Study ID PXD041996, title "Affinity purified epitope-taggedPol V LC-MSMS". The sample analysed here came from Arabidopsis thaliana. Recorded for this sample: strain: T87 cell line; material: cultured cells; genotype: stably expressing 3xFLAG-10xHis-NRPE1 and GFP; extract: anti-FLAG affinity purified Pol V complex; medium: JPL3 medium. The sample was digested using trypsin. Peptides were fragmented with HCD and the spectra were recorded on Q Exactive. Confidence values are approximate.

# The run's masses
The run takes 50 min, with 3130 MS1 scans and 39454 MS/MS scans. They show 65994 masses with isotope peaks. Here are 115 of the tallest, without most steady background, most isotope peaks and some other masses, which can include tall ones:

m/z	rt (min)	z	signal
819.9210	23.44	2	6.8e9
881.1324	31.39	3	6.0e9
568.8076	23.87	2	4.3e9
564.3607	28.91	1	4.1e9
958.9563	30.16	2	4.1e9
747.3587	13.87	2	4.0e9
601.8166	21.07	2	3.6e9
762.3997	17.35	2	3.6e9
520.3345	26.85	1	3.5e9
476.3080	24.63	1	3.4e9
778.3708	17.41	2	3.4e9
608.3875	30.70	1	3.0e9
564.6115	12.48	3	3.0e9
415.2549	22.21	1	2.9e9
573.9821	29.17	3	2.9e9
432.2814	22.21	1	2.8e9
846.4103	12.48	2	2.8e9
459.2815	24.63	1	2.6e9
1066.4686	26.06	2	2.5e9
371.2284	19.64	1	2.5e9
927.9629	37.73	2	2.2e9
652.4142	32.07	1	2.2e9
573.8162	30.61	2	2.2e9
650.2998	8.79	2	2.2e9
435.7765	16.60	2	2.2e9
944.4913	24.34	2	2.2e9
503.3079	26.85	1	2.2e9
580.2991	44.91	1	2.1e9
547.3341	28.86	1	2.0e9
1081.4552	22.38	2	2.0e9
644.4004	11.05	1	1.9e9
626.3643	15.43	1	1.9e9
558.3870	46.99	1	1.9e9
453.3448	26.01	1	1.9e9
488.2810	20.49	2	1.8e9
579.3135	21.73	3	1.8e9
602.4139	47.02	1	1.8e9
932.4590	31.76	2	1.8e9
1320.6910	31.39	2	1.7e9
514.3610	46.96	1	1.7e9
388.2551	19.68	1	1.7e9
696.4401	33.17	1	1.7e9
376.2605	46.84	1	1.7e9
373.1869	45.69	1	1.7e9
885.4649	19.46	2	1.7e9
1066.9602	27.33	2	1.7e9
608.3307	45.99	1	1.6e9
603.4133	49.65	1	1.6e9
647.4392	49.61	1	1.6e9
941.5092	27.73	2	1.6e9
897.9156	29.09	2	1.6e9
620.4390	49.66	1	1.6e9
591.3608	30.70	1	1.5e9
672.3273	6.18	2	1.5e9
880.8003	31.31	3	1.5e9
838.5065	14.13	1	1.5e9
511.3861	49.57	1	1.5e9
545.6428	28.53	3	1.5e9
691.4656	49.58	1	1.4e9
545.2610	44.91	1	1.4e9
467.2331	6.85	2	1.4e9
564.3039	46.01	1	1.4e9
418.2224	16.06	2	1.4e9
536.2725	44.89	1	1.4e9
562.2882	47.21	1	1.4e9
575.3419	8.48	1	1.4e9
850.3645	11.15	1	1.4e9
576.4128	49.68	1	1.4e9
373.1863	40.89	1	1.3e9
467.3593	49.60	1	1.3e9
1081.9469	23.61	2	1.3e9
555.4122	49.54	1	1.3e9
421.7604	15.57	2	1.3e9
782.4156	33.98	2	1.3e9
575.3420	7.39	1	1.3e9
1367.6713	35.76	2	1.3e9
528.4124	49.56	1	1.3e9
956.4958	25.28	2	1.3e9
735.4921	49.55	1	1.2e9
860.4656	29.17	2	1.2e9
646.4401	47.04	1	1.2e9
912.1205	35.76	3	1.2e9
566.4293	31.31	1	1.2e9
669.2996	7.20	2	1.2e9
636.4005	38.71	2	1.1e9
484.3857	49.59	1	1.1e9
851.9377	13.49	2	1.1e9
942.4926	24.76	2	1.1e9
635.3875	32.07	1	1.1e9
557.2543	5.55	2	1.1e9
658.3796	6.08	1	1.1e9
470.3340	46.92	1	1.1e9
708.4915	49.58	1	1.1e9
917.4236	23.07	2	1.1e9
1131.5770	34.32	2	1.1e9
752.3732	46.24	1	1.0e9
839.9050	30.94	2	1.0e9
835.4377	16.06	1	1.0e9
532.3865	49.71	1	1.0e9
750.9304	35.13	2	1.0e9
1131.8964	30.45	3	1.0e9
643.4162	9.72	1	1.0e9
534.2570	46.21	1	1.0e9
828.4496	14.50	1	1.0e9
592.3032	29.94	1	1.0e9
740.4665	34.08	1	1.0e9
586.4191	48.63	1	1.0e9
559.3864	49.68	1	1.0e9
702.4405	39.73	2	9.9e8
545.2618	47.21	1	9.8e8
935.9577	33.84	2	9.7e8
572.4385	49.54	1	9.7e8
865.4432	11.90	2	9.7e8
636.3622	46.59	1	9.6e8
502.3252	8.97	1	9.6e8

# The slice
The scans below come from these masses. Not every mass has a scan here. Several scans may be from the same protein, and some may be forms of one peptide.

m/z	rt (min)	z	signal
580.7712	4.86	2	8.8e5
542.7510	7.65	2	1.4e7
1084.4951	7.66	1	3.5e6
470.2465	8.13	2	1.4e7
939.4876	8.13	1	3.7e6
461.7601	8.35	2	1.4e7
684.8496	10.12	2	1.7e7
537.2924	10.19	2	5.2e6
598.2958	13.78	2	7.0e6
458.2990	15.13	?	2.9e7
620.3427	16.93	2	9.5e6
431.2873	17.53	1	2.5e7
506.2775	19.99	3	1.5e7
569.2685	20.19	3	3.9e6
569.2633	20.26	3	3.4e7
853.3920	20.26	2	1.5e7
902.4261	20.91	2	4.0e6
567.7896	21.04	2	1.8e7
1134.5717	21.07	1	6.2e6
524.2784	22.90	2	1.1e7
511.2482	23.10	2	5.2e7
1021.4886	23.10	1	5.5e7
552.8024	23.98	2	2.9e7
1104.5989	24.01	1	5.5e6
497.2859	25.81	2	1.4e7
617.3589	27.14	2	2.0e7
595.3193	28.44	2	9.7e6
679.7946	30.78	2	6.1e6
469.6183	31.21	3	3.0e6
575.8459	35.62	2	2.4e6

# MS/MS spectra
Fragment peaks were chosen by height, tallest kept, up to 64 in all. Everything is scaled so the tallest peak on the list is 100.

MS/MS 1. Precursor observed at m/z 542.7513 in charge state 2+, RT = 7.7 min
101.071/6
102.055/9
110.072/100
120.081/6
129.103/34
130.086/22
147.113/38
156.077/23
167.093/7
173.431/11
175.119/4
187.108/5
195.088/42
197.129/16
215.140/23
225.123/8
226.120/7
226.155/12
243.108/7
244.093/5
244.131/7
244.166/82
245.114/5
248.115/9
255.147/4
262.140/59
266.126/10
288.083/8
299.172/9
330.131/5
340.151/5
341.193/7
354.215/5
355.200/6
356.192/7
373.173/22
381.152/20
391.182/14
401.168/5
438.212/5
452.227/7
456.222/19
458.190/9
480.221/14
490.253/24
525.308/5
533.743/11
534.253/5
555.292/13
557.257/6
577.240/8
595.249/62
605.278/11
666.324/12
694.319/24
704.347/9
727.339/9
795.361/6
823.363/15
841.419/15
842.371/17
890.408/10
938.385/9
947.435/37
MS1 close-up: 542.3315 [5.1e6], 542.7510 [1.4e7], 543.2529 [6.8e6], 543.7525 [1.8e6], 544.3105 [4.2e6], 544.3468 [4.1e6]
Interpreted peaks: 110.072 (imm H); 595.249 (b6); 262.140 (y2); 195.088 (b2); 147.113 (y1); 947.435 (y9); 129.103 (y1-H2O); 694.319 (b7); 490.253 (y4); 130.086 (y1-NH3); 373.173 (y3-H2O); 381.152 (b4); 823.363 (b8); 480.221 (b5); 391.182 (y3); 666.324 (a7); 533.743 (parent-H2O^2+); 605.278 (y5); 890.408 (y8); 266.126 (b3); 938.385 (b9); 704.347 (y6); 102.055 (imm E); 248.115 (b3-H2O); 577.240 (b6-H2O); 167.093 (a2); 452.227 (a5); 244.131 (y2-H2O); 795.361 (a8); 244.093 (internal GAD); 330.131 (internal DVD); 401.168 (internal ADVD); 245.114 (y2-NH3)
Match: HGADVDVEDK
Posterior probability: 99%

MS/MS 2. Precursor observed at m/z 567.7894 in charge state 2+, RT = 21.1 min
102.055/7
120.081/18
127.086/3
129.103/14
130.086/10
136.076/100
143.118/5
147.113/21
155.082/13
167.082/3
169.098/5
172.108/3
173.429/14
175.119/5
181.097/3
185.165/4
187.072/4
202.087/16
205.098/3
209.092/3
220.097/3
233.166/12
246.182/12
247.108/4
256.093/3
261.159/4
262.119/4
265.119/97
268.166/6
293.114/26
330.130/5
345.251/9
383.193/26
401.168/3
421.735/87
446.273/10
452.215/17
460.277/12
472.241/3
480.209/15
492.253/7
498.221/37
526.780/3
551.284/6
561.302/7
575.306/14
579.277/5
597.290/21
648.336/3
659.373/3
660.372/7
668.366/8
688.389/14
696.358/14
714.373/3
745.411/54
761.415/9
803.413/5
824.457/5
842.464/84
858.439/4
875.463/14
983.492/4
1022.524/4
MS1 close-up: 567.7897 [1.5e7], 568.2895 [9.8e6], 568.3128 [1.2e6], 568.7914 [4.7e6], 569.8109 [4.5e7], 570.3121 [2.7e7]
Interpreted peaks: 136.076 (imm Y); 265.119 (a2); 421.735 (y8^2+); 842.464 (y8); 745.411 (y7); 498.221 (internal PGLDD); 293.114 (b2); 383.193 (internal PGLD); 147.113 (y1); 597.290 (internal PGLDDV); 129.103 (y1-H2O); 575.306 (y5); 688.389 (y6); 155.082 (internal PG); 246.182 (y2); 460.277 (y4); 130.086 (y1-NH3); 345.251 (y3); 102.055 (imm E); 268.166 (internal PGL); 330.130 (internal DDV); 824.457 (y8-H2O); 127.086 (internal PG-CO); 401.168 (internal GLDD)
Match: YEPGLDDVVK
Posterior probability: 99%

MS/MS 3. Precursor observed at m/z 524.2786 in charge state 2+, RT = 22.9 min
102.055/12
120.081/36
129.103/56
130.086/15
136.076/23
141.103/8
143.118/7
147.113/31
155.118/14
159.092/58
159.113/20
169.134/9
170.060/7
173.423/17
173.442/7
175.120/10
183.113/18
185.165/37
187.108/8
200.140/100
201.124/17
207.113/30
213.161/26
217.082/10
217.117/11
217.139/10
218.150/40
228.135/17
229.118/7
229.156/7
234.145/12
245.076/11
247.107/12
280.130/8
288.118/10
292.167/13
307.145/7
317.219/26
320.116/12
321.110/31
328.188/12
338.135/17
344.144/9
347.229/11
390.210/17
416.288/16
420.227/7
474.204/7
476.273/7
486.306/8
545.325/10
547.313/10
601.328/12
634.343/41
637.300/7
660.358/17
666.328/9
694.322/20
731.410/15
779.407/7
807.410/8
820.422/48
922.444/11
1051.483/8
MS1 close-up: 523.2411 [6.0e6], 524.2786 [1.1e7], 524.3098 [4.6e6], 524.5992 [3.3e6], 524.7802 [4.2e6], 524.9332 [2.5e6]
Interpreted peaks: 200.140 (a2); 159.092 (imm W); 129.103 (y1-H2O); 820.422 (y7); 634.343 (y6); 147.113 (y1); 228.135 (b2); 130.086 (y1-NH3); 234.145 (y2); 102.055 (imm E); 347.229 (y3); 217.117 (y2-NH3); 288.118 (internal SAE); 547.313 (y5); 476.273 (y4)
Match: NLWSAELSK
Posterior probability: 99%

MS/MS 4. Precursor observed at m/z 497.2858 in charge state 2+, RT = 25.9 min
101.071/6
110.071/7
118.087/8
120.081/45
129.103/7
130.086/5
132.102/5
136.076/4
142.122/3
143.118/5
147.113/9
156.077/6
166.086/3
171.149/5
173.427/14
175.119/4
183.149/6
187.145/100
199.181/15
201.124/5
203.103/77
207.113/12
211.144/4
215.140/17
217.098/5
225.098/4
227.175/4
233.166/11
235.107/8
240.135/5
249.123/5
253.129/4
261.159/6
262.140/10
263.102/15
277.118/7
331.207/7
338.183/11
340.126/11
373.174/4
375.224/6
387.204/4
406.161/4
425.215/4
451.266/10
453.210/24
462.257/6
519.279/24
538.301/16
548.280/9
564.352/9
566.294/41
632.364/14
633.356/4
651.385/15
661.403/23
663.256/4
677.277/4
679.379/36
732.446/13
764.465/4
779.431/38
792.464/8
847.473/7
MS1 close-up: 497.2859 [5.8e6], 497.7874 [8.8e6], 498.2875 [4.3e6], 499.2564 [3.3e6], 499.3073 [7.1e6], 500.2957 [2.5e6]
Interpreted peaks: 187.145 (a2); 120.081 (imm F); 779.431 (y7); 519.279 (y5); 215.140 (b2); 632.364 (y6); 262.140 (y2); 147.113 (y1); 129.103 (y1-H2O); 375.224 (y3); 462.257 (y4); 130.086 (y1-NH3); 373.174 (internal GSLD)
Match: TIFLGSLDK
Posterior probability: 99%

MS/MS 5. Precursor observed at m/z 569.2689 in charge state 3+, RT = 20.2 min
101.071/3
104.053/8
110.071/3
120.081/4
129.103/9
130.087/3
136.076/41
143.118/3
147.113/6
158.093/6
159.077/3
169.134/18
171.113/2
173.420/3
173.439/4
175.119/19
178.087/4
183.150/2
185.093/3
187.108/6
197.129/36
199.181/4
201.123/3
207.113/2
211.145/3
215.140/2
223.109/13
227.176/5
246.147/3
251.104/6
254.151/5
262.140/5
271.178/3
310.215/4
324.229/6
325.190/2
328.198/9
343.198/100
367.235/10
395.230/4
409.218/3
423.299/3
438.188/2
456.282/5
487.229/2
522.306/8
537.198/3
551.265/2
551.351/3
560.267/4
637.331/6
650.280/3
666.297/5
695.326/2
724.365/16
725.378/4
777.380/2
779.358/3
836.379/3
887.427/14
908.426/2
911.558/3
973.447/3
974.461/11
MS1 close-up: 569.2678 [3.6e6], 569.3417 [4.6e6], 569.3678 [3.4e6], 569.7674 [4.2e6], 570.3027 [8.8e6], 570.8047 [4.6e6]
Interpreted peaks: 129.103 (y1-H2O); 104.053 (imm M); 147.113 (y1); 262.140 (y2); 101.071 (imm Q); 836.379 (y7); 110.071 (imm H); 537.198 (y4); 130.087 (y1-NH3); 779.358 (y14-NH3^2+); 650.280 (y5); 973.447 (y8); 487.229 (y8^2+); 695.326 (y12^2+)
Match: MGQTALMHSVIC(cam)DDK
Posterior probability: 75%

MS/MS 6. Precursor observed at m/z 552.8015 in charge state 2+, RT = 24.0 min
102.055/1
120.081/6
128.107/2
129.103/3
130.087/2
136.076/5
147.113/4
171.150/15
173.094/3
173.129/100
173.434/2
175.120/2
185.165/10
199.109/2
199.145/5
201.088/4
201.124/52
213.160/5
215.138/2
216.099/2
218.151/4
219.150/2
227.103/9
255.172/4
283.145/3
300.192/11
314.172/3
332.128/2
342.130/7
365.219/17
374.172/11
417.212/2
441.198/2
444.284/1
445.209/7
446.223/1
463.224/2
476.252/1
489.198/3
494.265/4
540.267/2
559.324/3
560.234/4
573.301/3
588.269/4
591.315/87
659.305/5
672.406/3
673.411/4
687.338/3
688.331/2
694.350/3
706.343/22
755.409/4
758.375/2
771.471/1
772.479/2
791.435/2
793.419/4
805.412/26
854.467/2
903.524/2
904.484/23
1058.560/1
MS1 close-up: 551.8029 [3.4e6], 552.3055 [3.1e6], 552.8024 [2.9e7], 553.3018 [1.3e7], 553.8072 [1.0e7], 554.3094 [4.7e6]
Interpreted peaks: 173.129 (a2); 591.315 (y5); 201.124 (b2); 805.412 (y7); 904.484 (y8); 706.343 (y6); 365.219 (y3); 171.150 (internal VV-CO); 300.192 (b3); 374.172 (internal PEF); 185.165 (internal LV-CO); 227.103 (internal PE); 342.130 (internal DPE); 445.209 (internal PEFA); 120.081 (imm F); 199.145 (internal VV); 213.160 (internal LV); 147.113 (y1); 218.151 (y2); 494.265 (y4); 489.198 (internal DPEF); 129.103 (y1-H2O); 314.172 (internal VVD); 573.301 (y5-H2O); 199.109 (internal PE-CO); 688.331 (y6-H2O); 441.198 (internal VDPE); 130.087 (y1-NH3); 102.055 (imm E); 476.252 (y4-H2O)
Match: SLVVDPEFAK
Posterior probability: 99%

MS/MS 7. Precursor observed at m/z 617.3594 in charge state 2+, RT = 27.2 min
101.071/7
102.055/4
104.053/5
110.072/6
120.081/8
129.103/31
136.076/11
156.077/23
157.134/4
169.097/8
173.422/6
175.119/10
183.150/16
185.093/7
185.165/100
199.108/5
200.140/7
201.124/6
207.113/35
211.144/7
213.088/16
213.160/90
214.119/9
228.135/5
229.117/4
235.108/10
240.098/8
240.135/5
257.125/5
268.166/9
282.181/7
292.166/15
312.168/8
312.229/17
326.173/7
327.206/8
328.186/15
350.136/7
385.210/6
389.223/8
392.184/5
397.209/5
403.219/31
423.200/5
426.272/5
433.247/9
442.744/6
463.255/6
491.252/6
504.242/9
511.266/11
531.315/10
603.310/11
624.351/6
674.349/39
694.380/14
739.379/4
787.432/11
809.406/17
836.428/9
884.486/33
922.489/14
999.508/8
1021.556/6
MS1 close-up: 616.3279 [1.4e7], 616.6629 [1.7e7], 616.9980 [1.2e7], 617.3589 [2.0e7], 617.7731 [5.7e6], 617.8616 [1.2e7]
Interpreted peaks: 185.165 (a2); 213.160 (b2); 403.219 (y4); 809.406 (y7); 312.229 (b3); 328.186 (internal VID); 694.380 (y6); 922.489 (y8); 136.076 (imm Y); 531.315 (y5); 327.206 (internal KPT); 385.210 (y4-H2O); 491.252 (internal VIDY); 1021.556 (y9); 392.184 (internal IDY)
Match: VLVIDYKPTSV
Posterior probability: 99%

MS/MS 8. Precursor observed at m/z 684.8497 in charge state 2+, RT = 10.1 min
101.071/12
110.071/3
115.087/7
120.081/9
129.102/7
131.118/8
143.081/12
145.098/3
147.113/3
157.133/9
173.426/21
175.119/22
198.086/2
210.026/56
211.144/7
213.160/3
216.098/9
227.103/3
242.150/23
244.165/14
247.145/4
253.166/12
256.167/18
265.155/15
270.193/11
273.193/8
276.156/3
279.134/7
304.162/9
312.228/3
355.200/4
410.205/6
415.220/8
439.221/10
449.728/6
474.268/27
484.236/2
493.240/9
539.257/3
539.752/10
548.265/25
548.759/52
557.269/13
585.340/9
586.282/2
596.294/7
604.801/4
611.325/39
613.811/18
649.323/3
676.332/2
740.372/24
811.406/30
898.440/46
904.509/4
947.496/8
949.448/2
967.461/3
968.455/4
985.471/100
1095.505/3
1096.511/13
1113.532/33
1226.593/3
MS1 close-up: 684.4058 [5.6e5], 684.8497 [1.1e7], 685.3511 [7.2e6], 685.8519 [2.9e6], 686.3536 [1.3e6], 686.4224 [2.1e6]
Interpreted peaks: 985.471 (y9); 548.759 (y10-NH3^2+); 898.440 (y8); 611.325 (y5); 1113.532 (y10); 811.406 (y7); 474.268 (y4); 548.265 (y10-H2O^2+); 740.372 (y6); 242.150 (internal IQ); 175.119 (y1); 256.167 (b3); 613.811 (y11^2+); 1096.511 (y10-NH3); 557.269 (y10^2+); 143.081 (b2); 101.071 (imm Q); 304.162 (y2); 493.240 (y9^2+); 216.098 (internal QS); 115.087 (a2); 449.728 (y8^2+); 604.801 (y11-H2O^2+); 968.455 (y9-NH3); 649.323 (y12^2+); 967.461 (y9-H2O); 110.071 (imm H); 676.332 (parent-NH3^2+); 198.086 (internal QS-H2O); 484.236 (y9-H2O^2+)
Match: AAIQSSAEHGIER
Posterior probability: 99%

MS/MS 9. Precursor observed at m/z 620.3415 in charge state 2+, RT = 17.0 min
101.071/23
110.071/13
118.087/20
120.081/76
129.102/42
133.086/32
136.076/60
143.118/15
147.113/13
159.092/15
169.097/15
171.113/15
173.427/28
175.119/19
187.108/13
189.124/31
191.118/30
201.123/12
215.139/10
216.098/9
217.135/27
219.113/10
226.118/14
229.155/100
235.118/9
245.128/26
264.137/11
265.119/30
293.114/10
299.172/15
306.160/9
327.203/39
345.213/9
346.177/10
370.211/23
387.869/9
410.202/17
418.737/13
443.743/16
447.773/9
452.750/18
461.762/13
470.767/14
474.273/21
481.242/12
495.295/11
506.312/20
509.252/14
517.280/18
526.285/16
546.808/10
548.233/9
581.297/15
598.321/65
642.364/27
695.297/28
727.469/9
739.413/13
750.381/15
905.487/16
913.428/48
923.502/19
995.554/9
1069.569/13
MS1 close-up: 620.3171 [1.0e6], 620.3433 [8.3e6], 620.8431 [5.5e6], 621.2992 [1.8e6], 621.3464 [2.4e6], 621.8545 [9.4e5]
Interpreted peaks: 120.081 (imm F); 598.321 (y6); 327.203 (internal PTK); 189.124 (y2); 217.135 (a2); 642.364 (b6); 245.128 (b2); 370.211 (b7^2+); 101.071 (imm Q); 474.273 (b4); 118.087 (y1); 923.502 (b9); 517.280 (b10-H2O^2+); 410.202 (internal PPSQ); 526.285 (b10^2+); 905.487 (b9-H2O); 299.172 (y3-H2O); 171.113 (y2-H2O); 581.297 (y6-NH3); 418.737 (b8^2+); 739.413 (b7); 481.242 (internal PPSQA); 495.295 (internal PTKPA); 346.177 (b3); 546.808 (y11^2+); 995.554 (y10)
Match: FPTKPAPPSQAV
Posterior probability: 99%

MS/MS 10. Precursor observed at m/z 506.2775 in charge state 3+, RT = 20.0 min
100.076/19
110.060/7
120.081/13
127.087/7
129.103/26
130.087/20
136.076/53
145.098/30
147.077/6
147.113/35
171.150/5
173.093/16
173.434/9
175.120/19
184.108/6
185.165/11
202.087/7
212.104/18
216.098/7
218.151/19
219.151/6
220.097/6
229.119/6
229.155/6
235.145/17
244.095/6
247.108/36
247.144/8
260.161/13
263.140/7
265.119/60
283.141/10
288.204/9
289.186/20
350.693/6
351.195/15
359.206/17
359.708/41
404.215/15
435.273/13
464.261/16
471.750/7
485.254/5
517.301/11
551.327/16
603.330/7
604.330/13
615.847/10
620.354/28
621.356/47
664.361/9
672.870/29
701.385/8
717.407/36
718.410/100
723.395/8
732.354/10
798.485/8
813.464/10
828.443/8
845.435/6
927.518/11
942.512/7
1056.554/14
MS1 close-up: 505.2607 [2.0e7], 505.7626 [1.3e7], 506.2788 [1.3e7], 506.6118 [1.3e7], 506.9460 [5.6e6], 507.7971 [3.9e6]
Interpreted peaks: 147.113 (y1); 145.098 (y3^2+); 672.870 (y12^2+); 129.103 (y1-H2O); 130.087 (y1-NH3); 289.186 (y3); 218.151 (y2); 551.327 (y10^2+); 173.093 (b2); 404.215 (y4); 120.081 (imm F); 517.301 (y5); 615.847 (y11^2+); 664.361 (y12-NH3^2+); 723.395 (y13^2+); 219.151 (y2 13C)
Match: ATNEFRPALIDAAK
Posterior probability: 99%

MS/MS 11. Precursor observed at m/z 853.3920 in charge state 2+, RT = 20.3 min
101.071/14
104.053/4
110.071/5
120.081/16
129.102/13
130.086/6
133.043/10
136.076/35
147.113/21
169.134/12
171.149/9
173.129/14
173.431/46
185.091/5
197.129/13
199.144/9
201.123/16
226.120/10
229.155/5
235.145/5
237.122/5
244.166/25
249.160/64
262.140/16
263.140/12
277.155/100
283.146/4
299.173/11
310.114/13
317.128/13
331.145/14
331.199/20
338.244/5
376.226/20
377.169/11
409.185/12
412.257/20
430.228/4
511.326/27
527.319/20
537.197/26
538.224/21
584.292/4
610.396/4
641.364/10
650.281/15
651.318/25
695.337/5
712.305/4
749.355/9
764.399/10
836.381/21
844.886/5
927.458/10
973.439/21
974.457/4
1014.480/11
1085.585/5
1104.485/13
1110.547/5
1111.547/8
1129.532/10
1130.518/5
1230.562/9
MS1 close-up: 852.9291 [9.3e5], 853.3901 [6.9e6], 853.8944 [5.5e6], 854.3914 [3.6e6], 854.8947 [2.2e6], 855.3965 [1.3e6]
Interpreted peaks: 537.197 (y4); 836.381 (y7); 147.113 (y1); 973.439 (y8); 262.140 (y2); 650.281 (y5); 101.071 (imm Q); 1104.485 (y9); 317.128 (b3); 129.102 (y1-H2O); 377.169 (y3); 133.043 (imm C(cam)); 749.355 (y6); 130.086 (y1-NH3); 695.337 (y12^2+); 110.071 (imm H); 844.886 (parent-NH3^2+); 104.053 (imm M); 584.292 (b6-H2O)
Match: MGQTALMHSVIC(cam)DDK
Posterior probability: 99%

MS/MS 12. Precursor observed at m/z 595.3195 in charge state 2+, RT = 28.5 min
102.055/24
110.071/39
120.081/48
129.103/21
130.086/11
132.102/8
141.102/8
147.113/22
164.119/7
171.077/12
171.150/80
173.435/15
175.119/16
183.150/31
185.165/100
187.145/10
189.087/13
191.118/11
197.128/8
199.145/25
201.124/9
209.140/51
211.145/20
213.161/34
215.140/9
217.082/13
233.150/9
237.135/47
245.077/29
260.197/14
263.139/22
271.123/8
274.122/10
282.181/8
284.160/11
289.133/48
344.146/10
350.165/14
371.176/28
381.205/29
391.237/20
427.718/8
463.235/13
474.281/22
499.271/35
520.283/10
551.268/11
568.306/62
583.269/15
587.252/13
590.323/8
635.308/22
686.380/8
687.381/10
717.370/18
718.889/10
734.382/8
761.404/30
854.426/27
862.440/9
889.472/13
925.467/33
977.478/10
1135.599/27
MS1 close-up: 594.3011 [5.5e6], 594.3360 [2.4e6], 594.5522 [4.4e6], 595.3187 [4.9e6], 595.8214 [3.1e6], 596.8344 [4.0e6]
Interpreted peaks: 185.165 (a2); 120.081 (imm F); 499.271 (internal PLC(cam)K); 213.161 (b2); 761.404 (y6); 381.205 (y6^2+); 371.176 (internal PLC(cam)); 263.139 (y2); 391.237 (y3); 551.268 (y4); 977.478 (y8)
Match: VITDPLC(cam)KPF
Posterior probability: 70%

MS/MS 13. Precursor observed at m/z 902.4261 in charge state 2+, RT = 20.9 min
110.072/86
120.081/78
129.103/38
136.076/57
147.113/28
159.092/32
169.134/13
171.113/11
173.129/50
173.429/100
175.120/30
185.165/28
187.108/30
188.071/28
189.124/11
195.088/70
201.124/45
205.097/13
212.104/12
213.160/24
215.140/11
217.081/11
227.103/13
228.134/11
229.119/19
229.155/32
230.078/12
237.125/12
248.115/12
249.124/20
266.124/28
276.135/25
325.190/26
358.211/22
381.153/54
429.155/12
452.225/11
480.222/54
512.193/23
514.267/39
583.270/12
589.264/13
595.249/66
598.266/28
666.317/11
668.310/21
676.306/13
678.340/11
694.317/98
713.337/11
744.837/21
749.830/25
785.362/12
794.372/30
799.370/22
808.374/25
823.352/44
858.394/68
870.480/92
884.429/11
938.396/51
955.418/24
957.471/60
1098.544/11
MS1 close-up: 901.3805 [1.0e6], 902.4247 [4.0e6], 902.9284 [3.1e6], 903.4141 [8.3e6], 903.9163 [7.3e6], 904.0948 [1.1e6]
Compared with scan 1, this peptide measures about 719.35 Da heavier. The peaks in common include that scan's b2, b3, b4, b5, b6, b7 and b9.
Interpreted peaks: 694.317 (b7); 110.072 (imm H); 195.088 (b2); 595.249 (b6); 136.076 (imm Y); 480.222 (b5); 381.153 (b4); 938.396 (b9); 266.124 (b3); 598.266 (b11^2+); 749.830 (b14-H2O^2+); 808.374 (b15^2+); 799.370 (b15-H2O^2+); 589.264 (b11-H2O^2+); 676.306 (b7-H2O); 248.115 (b3-H2O); 171.113 (y2-H2O); 452.225 (a5); 189.124 (y2)
Match: HGADVDVEDKEGYTVLG
Posterior probability: 99%

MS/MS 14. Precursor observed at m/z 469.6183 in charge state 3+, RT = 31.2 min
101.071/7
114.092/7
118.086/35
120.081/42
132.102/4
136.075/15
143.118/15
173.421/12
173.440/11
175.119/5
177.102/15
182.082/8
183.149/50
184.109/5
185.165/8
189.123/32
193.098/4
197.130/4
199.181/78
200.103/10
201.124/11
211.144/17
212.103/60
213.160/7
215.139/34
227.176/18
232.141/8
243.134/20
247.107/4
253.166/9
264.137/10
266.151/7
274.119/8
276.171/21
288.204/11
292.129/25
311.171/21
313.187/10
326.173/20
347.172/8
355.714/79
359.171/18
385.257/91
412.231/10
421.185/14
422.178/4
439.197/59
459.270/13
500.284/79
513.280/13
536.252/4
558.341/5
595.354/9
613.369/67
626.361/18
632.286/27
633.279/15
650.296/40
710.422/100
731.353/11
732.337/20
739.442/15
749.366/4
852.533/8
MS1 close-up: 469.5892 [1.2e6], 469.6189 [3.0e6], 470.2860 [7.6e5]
Interpreted peaks: 215.139 (a2); 243.134 (b2); 626.361 (y6); 739.442 (y7); 513.280 (y5); 201.124 (y2-NH3); 412.231 (y4); 595.354 (b11^2+); 852.533 (y8); 101.071 (imm Q)
Match: LEIAQLLLTHGAK
Posterior probability: 90%

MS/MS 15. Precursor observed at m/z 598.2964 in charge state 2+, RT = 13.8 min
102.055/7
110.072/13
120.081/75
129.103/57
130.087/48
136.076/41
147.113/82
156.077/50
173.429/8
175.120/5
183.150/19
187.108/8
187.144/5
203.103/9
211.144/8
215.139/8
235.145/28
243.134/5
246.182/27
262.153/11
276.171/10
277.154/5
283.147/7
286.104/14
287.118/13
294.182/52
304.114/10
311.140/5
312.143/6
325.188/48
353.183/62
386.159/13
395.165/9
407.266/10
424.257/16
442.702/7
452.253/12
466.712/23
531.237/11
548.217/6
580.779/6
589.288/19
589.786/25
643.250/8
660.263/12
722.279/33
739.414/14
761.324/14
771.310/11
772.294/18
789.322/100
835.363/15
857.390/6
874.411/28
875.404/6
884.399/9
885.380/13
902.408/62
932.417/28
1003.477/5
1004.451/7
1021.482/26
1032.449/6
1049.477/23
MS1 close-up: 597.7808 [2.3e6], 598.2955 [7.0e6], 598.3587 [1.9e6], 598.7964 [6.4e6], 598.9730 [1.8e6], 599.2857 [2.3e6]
Interpreted peaks: 789.322 (b6); 147.113 (y1); 120.081 (imm F); 902.408 (b7); 129.103 (y1-H2O); 294.182 (y2); 130.087 (y1-NH3); 874.411 (a7); 1021.482 (a8); 589.786 (parent-NH3^2+); 1049.477 (b8); 589.288 (parent-H2O^2+); 772.294 (b6-NH3); 761.324 (a6); 386.159 (b6-H2O^2+); 885.380 (b7-NH3); 531.237 (b4); 771.310 (b6-H2O); 276.171 (y2-H2O); 407.266 (y3); 395.165 (b6^2+); 884.399 (b7-H2O); 215.139 (internal EL-CO); 643.250 (b5-NH3); 102.055 (imm E); 442.702 (b7-H2O^2+); 1032.449 (b8-NH3); 277.154 (y2-NH3); 243.134 (internal EL)
Match: QMRDEELFK
Posterior probability: 99%

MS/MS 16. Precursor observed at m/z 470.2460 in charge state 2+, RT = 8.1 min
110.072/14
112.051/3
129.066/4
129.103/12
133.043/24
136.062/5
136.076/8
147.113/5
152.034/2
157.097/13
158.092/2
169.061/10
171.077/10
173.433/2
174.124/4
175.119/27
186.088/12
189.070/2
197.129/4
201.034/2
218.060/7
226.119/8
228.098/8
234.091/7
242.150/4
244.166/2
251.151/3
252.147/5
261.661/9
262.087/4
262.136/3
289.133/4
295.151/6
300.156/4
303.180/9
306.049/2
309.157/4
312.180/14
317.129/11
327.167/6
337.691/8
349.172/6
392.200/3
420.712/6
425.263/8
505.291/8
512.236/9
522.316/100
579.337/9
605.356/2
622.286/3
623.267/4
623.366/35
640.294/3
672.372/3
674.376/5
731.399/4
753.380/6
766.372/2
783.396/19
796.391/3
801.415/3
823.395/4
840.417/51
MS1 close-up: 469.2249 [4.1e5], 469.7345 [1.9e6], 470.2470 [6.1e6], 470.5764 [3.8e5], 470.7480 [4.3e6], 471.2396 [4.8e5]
Interpreted peaks: 522.316 (y4); 840.417 (y7); 623.366 (y5); 175.119 (y1); 133.043 (imm C(cam)); 783.396 (y6); 312.180 (y2); 110.072 (imm H); 157.097 (b2); 129.103 (a2); 317.129 (b3); 303.180 (y5-H2O^2+); 261.661 (y4^2+); 505.291 (y4-NH3); 425.263 (y3); 234.091 (internal C(cam)T-CO); 218.060 (internal GC(cam)); 295.151 (y2-NH3); 420.712 (y7^2+); 289.133 (a3); 262.087 (internal C(cam)T); 823.395 (y7-NH3); 392.200 (y6^2+); 251.151 (internal LH); 766.372 (y6-NH3); 158.092 (y1-NH3); 605.356 (y5-H2O)
Match: VGC(cam)TPLHR
Posterior probability: 99%

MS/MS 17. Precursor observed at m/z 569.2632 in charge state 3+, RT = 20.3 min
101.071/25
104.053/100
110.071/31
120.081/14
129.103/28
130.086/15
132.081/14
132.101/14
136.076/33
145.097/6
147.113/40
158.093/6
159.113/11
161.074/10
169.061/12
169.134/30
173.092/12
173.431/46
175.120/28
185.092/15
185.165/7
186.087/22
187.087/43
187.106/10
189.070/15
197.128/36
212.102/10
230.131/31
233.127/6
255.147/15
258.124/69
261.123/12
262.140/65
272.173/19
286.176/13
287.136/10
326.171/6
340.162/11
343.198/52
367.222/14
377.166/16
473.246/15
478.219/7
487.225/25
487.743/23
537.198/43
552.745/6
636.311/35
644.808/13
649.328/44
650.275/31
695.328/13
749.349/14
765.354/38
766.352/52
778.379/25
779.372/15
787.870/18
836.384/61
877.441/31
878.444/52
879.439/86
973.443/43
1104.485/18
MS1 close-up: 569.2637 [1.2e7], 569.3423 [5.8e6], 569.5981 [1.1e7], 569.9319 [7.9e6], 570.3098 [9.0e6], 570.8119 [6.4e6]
The same neutral mass as scan 11, in a different charge state and at about the same time. Shared peaks include that scan's y2, y3, y4, y6, y7, y8, y9 and y12^2+.
Interpreted peaks: 104.053 (imm M); 262.140 (y2); 836.384 (y7); 537.198 (y4); 973.443 (y8); 147.113 (y1); 110.071 (imm H); 129.103 (y1-H2O); 101.071 (imm Q); 487.225 (y8^2+); 1104.485 (y9); 787.870 (y14^2+); 377.166 (y3); 189.070 (b2); 130.086 (y1-NH3); 749.349 (y6); 286.176 (internal TAL); 644.808 (y11^2+); 695.328 (y12^2+); 287.136 (internal GQT); 161.074 (a2); 478.219 (y8-H2O^2+); 552.745 (y9^2+)
Match: MGQTALMHSVIC(cam)DDK
Posterior probability: 99%

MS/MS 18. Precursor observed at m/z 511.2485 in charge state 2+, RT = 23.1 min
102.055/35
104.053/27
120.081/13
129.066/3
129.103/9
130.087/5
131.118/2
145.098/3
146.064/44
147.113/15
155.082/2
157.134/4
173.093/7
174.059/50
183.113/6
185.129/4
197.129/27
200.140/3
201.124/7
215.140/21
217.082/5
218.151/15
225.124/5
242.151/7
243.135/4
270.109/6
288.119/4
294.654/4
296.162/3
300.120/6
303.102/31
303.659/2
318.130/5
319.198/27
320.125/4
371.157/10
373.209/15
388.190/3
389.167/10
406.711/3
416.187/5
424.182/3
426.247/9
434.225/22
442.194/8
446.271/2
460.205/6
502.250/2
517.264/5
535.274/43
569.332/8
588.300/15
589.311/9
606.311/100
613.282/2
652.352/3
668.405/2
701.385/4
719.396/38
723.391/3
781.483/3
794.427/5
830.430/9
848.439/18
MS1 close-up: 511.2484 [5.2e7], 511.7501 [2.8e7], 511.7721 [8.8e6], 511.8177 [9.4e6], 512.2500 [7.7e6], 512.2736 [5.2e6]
Interpreted peaks: 606.311 (y6); 174.059 (b1); 146.064 (a1); 535.274 (y5); 719.396 (y7); 102.055 (imm E); 303.102 (b2); 104.053 (imm M); 319.198 (y3); 434.225 (y4); 215.140 (internal EI-CO); 848.439 (y8); 147.113 (y1); 218.151 (y2); 588.300 (y6-H2O); 389.167 (internal ATDT); 830.430 (y8-H2O); 129.103 (y1-H2O); 201.124 (y2-NH3); 173.093 (internal AT); 270.109 (internal ATD-H2O); 300.120 (internal TDT-H2O); 130.087 (y1-NH3); 225.124 (internal EI-H2O); 416.187 (b3); 217.082 (internal TD); 318.130 (internal TDT); 517.264 (y5-H2O); 294.654 (y6-H2O^2+); 157.134 (internal IA-CO); 701.385 (y7-H2O); 288.119 (internal ATD); 185.129 (internal IA); 243.135 (internal EI); 145.098 (internal AT-CO); 200.140 (y2-H2O); 388.190 (a3); 303.659 (y6^2+); 155.082 (internal AT-H2O)
Match: (ac)-MEIATDTAK
Posterior probability: 99%

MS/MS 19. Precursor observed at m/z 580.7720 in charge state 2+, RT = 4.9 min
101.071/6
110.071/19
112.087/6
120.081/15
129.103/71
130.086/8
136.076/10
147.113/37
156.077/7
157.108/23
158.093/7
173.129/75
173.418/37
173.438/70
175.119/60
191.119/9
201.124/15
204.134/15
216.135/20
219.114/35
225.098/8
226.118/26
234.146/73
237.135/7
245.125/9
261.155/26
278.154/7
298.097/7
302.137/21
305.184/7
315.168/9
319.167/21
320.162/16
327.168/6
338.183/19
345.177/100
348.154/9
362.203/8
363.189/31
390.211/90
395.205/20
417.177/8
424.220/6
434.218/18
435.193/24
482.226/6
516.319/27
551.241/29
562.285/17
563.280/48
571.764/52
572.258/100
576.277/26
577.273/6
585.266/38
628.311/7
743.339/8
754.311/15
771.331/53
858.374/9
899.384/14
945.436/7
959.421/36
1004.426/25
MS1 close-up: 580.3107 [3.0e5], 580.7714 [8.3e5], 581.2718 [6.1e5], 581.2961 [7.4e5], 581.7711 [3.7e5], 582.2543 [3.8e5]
Interpreted peaks: 572.258 (parent-NH3^2+); 390.211 (y4); 175.119 (y1); 771.331 (b7); 571.764 (parent-H2O^2+); 585.266 (b5); 576.277 (y6); 1004.426 (y10); 157.108 (y1-H2O); 754.311 (b7-NH3); 899.384 (b9); 245.125 (y2-NH3); 743.339 (a7); 158.093 (y1-NH3); 237.135 (b2-NH3); 112.087 (imm R-NH3)
Match: RPSEDADGASR
Posterior probability: 99%

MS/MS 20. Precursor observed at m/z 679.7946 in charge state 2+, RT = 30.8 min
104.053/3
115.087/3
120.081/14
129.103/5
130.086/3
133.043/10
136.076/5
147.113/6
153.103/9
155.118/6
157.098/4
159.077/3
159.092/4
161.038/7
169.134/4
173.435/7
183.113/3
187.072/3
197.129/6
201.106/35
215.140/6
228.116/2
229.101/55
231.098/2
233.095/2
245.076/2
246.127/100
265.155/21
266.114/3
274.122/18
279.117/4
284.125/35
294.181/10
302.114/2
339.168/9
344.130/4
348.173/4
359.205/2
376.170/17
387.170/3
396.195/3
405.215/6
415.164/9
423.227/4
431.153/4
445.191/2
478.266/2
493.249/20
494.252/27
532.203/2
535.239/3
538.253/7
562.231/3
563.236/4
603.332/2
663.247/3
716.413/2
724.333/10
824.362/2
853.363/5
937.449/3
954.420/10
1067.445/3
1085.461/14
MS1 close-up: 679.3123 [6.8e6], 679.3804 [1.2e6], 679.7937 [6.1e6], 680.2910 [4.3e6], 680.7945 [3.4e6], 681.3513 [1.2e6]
Interpreted peaks: 246.127 (a2); 274.122 (b2); 120.081 (imm F); 1085.461 (y8); 133.043 (a1); 294.181 (y2); 724.333 (y5); 954.420 (y7); 538.253 (y4); 147.113 (y1); 405.215 (y3-H2O); 129.103 (y1-H2O); 431.153 (internal EWD); 159.092 (imm W); 423.227 (y3); 104.053 (imm M); 130.086 (y1-NH3); 1067.445 (y8-H2O); 532.203 (internal TEWD)
Match: C(cam)IMTEWDEFK
Posterior probability: 99%

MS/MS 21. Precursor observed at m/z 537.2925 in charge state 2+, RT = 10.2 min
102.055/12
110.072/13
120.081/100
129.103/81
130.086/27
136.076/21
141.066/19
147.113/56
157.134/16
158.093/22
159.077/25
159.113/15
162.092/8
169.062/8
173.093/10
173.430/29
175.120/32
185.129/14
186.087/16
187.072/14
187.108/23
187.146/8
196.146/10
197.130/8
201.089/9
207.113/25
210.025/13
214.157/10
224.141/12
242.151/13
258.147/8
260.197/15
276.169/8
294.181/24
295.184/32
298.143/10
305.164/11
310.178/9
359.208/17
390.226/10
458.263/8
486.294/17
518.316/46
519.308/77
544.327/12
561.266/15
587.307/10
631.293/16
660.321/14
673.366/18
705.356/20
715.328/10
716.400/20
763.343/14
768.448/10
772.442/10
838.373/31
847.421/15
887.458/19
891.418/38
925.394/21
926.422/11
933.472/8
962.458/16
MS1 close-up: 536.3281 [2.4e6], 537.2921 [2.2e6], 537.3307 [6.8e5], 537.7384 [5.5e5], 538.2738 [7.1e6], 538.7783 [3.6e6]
Interpreted peaks: 120.081 (imm F); 129.103 (y1-H2O); 147.113 (y1); 130.086 (y1-NH3); 159.077 (b2); 141.066 (b2-H2O); 110.072 (imm H); 715.328 (b7); 768.448 (y7); 458.263 (y8^2+)
Match: ASFGHSQIVK
Posterior probability: 65%

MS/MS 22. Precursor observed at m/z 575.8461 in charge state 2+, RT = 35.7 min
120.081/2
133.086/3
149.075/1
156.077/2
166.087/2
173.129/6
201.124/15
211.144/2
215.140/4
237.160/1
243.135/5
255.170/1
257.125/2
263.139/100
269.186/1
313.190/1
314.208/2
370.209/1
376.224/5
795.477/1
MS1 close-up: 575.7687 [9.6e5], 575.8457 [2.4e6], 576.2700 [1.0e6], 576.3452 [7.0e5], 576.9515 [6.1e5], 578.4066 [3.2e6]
Against scan 14, the neutral mass is about 256.16 Da lighter. Recurring here: that scan's b2. Moved by the same mass: that scan's y4 to 156.077 (y1 here), y5 to 257.125 (y2 here), y6 to 370.209 (y3 here).
Interpreted peaks: 243.135 (b2); 215.140 (a2); 257.125 (y2); 156.077 (y1); 370.209 (y3); 795.477 (y7)
Match: LEIAQLLLTH
Posterior probability: 90%

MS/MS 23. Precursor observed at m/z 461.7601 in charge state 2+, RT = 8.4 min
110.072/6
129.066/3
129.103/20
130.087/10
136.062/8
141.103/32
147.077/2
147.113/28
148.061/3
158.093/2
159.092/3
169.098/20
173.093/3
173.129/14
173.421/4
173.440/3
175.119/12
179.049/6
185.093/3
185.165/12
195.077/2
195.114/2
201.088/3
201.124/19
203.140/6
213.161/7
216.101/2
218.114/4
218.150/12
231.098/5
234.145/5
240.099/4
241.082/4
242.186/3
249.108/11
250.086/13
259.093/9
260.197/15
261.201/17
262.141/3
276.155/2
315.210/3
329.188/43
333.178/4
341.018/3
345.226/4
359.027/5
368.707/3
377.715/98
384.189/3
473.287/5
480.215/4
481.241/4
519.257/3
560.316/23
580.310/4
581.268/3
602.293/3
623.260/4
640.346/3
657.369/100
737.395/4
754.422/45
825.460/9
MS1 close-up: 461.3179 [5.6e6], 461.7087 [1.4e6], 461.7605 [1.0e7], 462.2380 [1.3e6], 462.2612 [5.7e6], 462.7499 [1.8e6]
Interpreted peaks: 657.369 (y6); 377.715 (y7^2+); 754.422 (y7); 329.188 (y6^2+); 141.103 (a2); 560.316 (y5); 169.098 (b2); 175.119 (y1); 825.460 (y8); 473.287 (y4); 345.226 (y3); 737.395 (y7-NH3); 481.241 (internal PPSQA); 580.310 (internal PPSQAV); 640.346 (y6-NH3); 185.093 (internal PS); 368.707 (y7-H2O^2+); 384.189 (internal PSQA); 195.114 (internal PP); 158.093 (y1-NH3); 216.101 (internal SQ)
Match: PAPPSQAVR
Posterior probability: 99%

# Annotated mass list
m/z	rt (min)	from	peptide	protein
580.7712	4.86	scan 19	RPSEDADGASR	RGGC
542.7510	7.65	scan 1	HGADVDVEDK	Putative ankyrin (Q9ZQ79)
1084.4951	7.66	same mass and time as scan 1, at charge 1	HGADVDVEDK	Putative ankyrin (Q9ZQ79)
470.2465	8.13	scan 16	VGC(cam)TPLHR	Putative ankyrin (Q9ZQ79)
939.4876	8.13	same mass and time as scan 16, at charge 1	VGC(cam)TPLHR	Putative ankyrin (Q9ZQ79)
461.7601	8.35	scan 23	PAPPSQAVR	RGGC
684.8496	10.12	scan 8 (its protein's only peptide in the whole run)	AAIQSSAEHGIER	WAT1 (rests on one peptide)
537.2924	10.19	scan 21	ASFGHSQIVK (uncertain)	Putative ankyrin (Q9ZQ79), if the peptide is right
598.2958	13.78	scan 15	QMRDEELFK	Putative ankyrin (Q9ZQ79)
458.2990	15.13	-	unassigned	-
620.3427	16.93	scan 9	FPTKPAPPSQAV	RGGC
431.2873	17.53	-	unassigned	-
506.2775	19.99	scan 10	ATNEFRPALIDAAK	Putative ankyrin (Q9ZQ79)
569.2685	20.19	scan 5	MGQTALMHSVIC(cam)DDK (uncertain)	Putative ankyrin (Q9ZQ79), if the peptide is right
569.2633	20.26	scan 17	MGQTALMHSVIC(cam)DDK	Putative ankyrin (Q9ZQ79)
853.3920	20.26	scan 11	MGQTALMHSVIC(cam)DDK	Putative ankyrin (Q9ZQ79)
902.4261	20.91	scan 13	HGADVDVEDKEGYTVLG	Putative ankyrin (Q9ZQ79)
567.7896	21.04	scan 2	YEPGLDDVVK	UGD2 (or a close relative)
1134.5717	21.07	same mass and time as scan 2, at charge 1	YEPGLDDVVK	UGD2 (or a close relative)
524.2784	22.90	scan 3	NLWSAELSK	UGD2 (or a close relative)
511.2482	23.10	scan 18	(ac)-MEIATDTAK	Putative ankyrin (Q9ZQ79)
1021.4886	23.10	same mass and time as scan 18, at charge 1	(ac)-MEIATDTAK	Putative ankyrin (Q9ZQ79)
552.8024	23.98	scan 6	SLVVDPEFAK	PGD1
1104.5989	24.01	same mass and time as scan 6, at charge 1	SLVVDPEFAK	PGD1
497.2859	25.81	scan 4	TIFLGSLDK	HS1
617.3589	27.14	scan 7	VLVIDYKPTSV	HS1
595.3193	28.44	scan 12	VITDPLC(cam)KPF (uncertain)	ATS1, if the peptide is right
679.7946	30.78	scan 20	C(cam)IMTEWDEFK	UGD2
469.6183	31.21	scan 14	LEIAQLLLTHGAK	Putative ankyrin (Q9ZQ79)
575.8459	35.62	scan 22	LEIAQLLLTH	Putative ankyrin (Q9ZQ79)

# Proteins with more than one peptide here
- Scans 1, 10, 11, 13, 14, 15, 16, 17, 18 and 22: 9 peptides of Putative ankyrin (At2g03430, Q9ZQ79). These scans cover residues 1-18, 129-141, 148-155, 181-195, 211-227 and 229-242 of its 247 residues. Scans 5 and 21 may belong here too.
- Scans 2, 3 and 20: 3 peptides of UDP-glucose 6-dehydrogenase 2 (UGD2, Q9LIA8). These scans cover residues 50-59, 208-216 and 417-426 of its 480 residues. 2 of the peptides could also come from a close relative.
- Scans 4 and 7: 2 peptides of Stress-response A/B barrel domain-containing protein HS1 (HS1, Q9LUV2). These scans cover residues 88-107 of its 109 residues.
- Scans 9, 19 and 23: 3 peptides of RGG repeats nuclear RNA binding protein C (RGGC, Q9LVT8). These scans cover residues 43-55 and 105-115 of its 357 residues.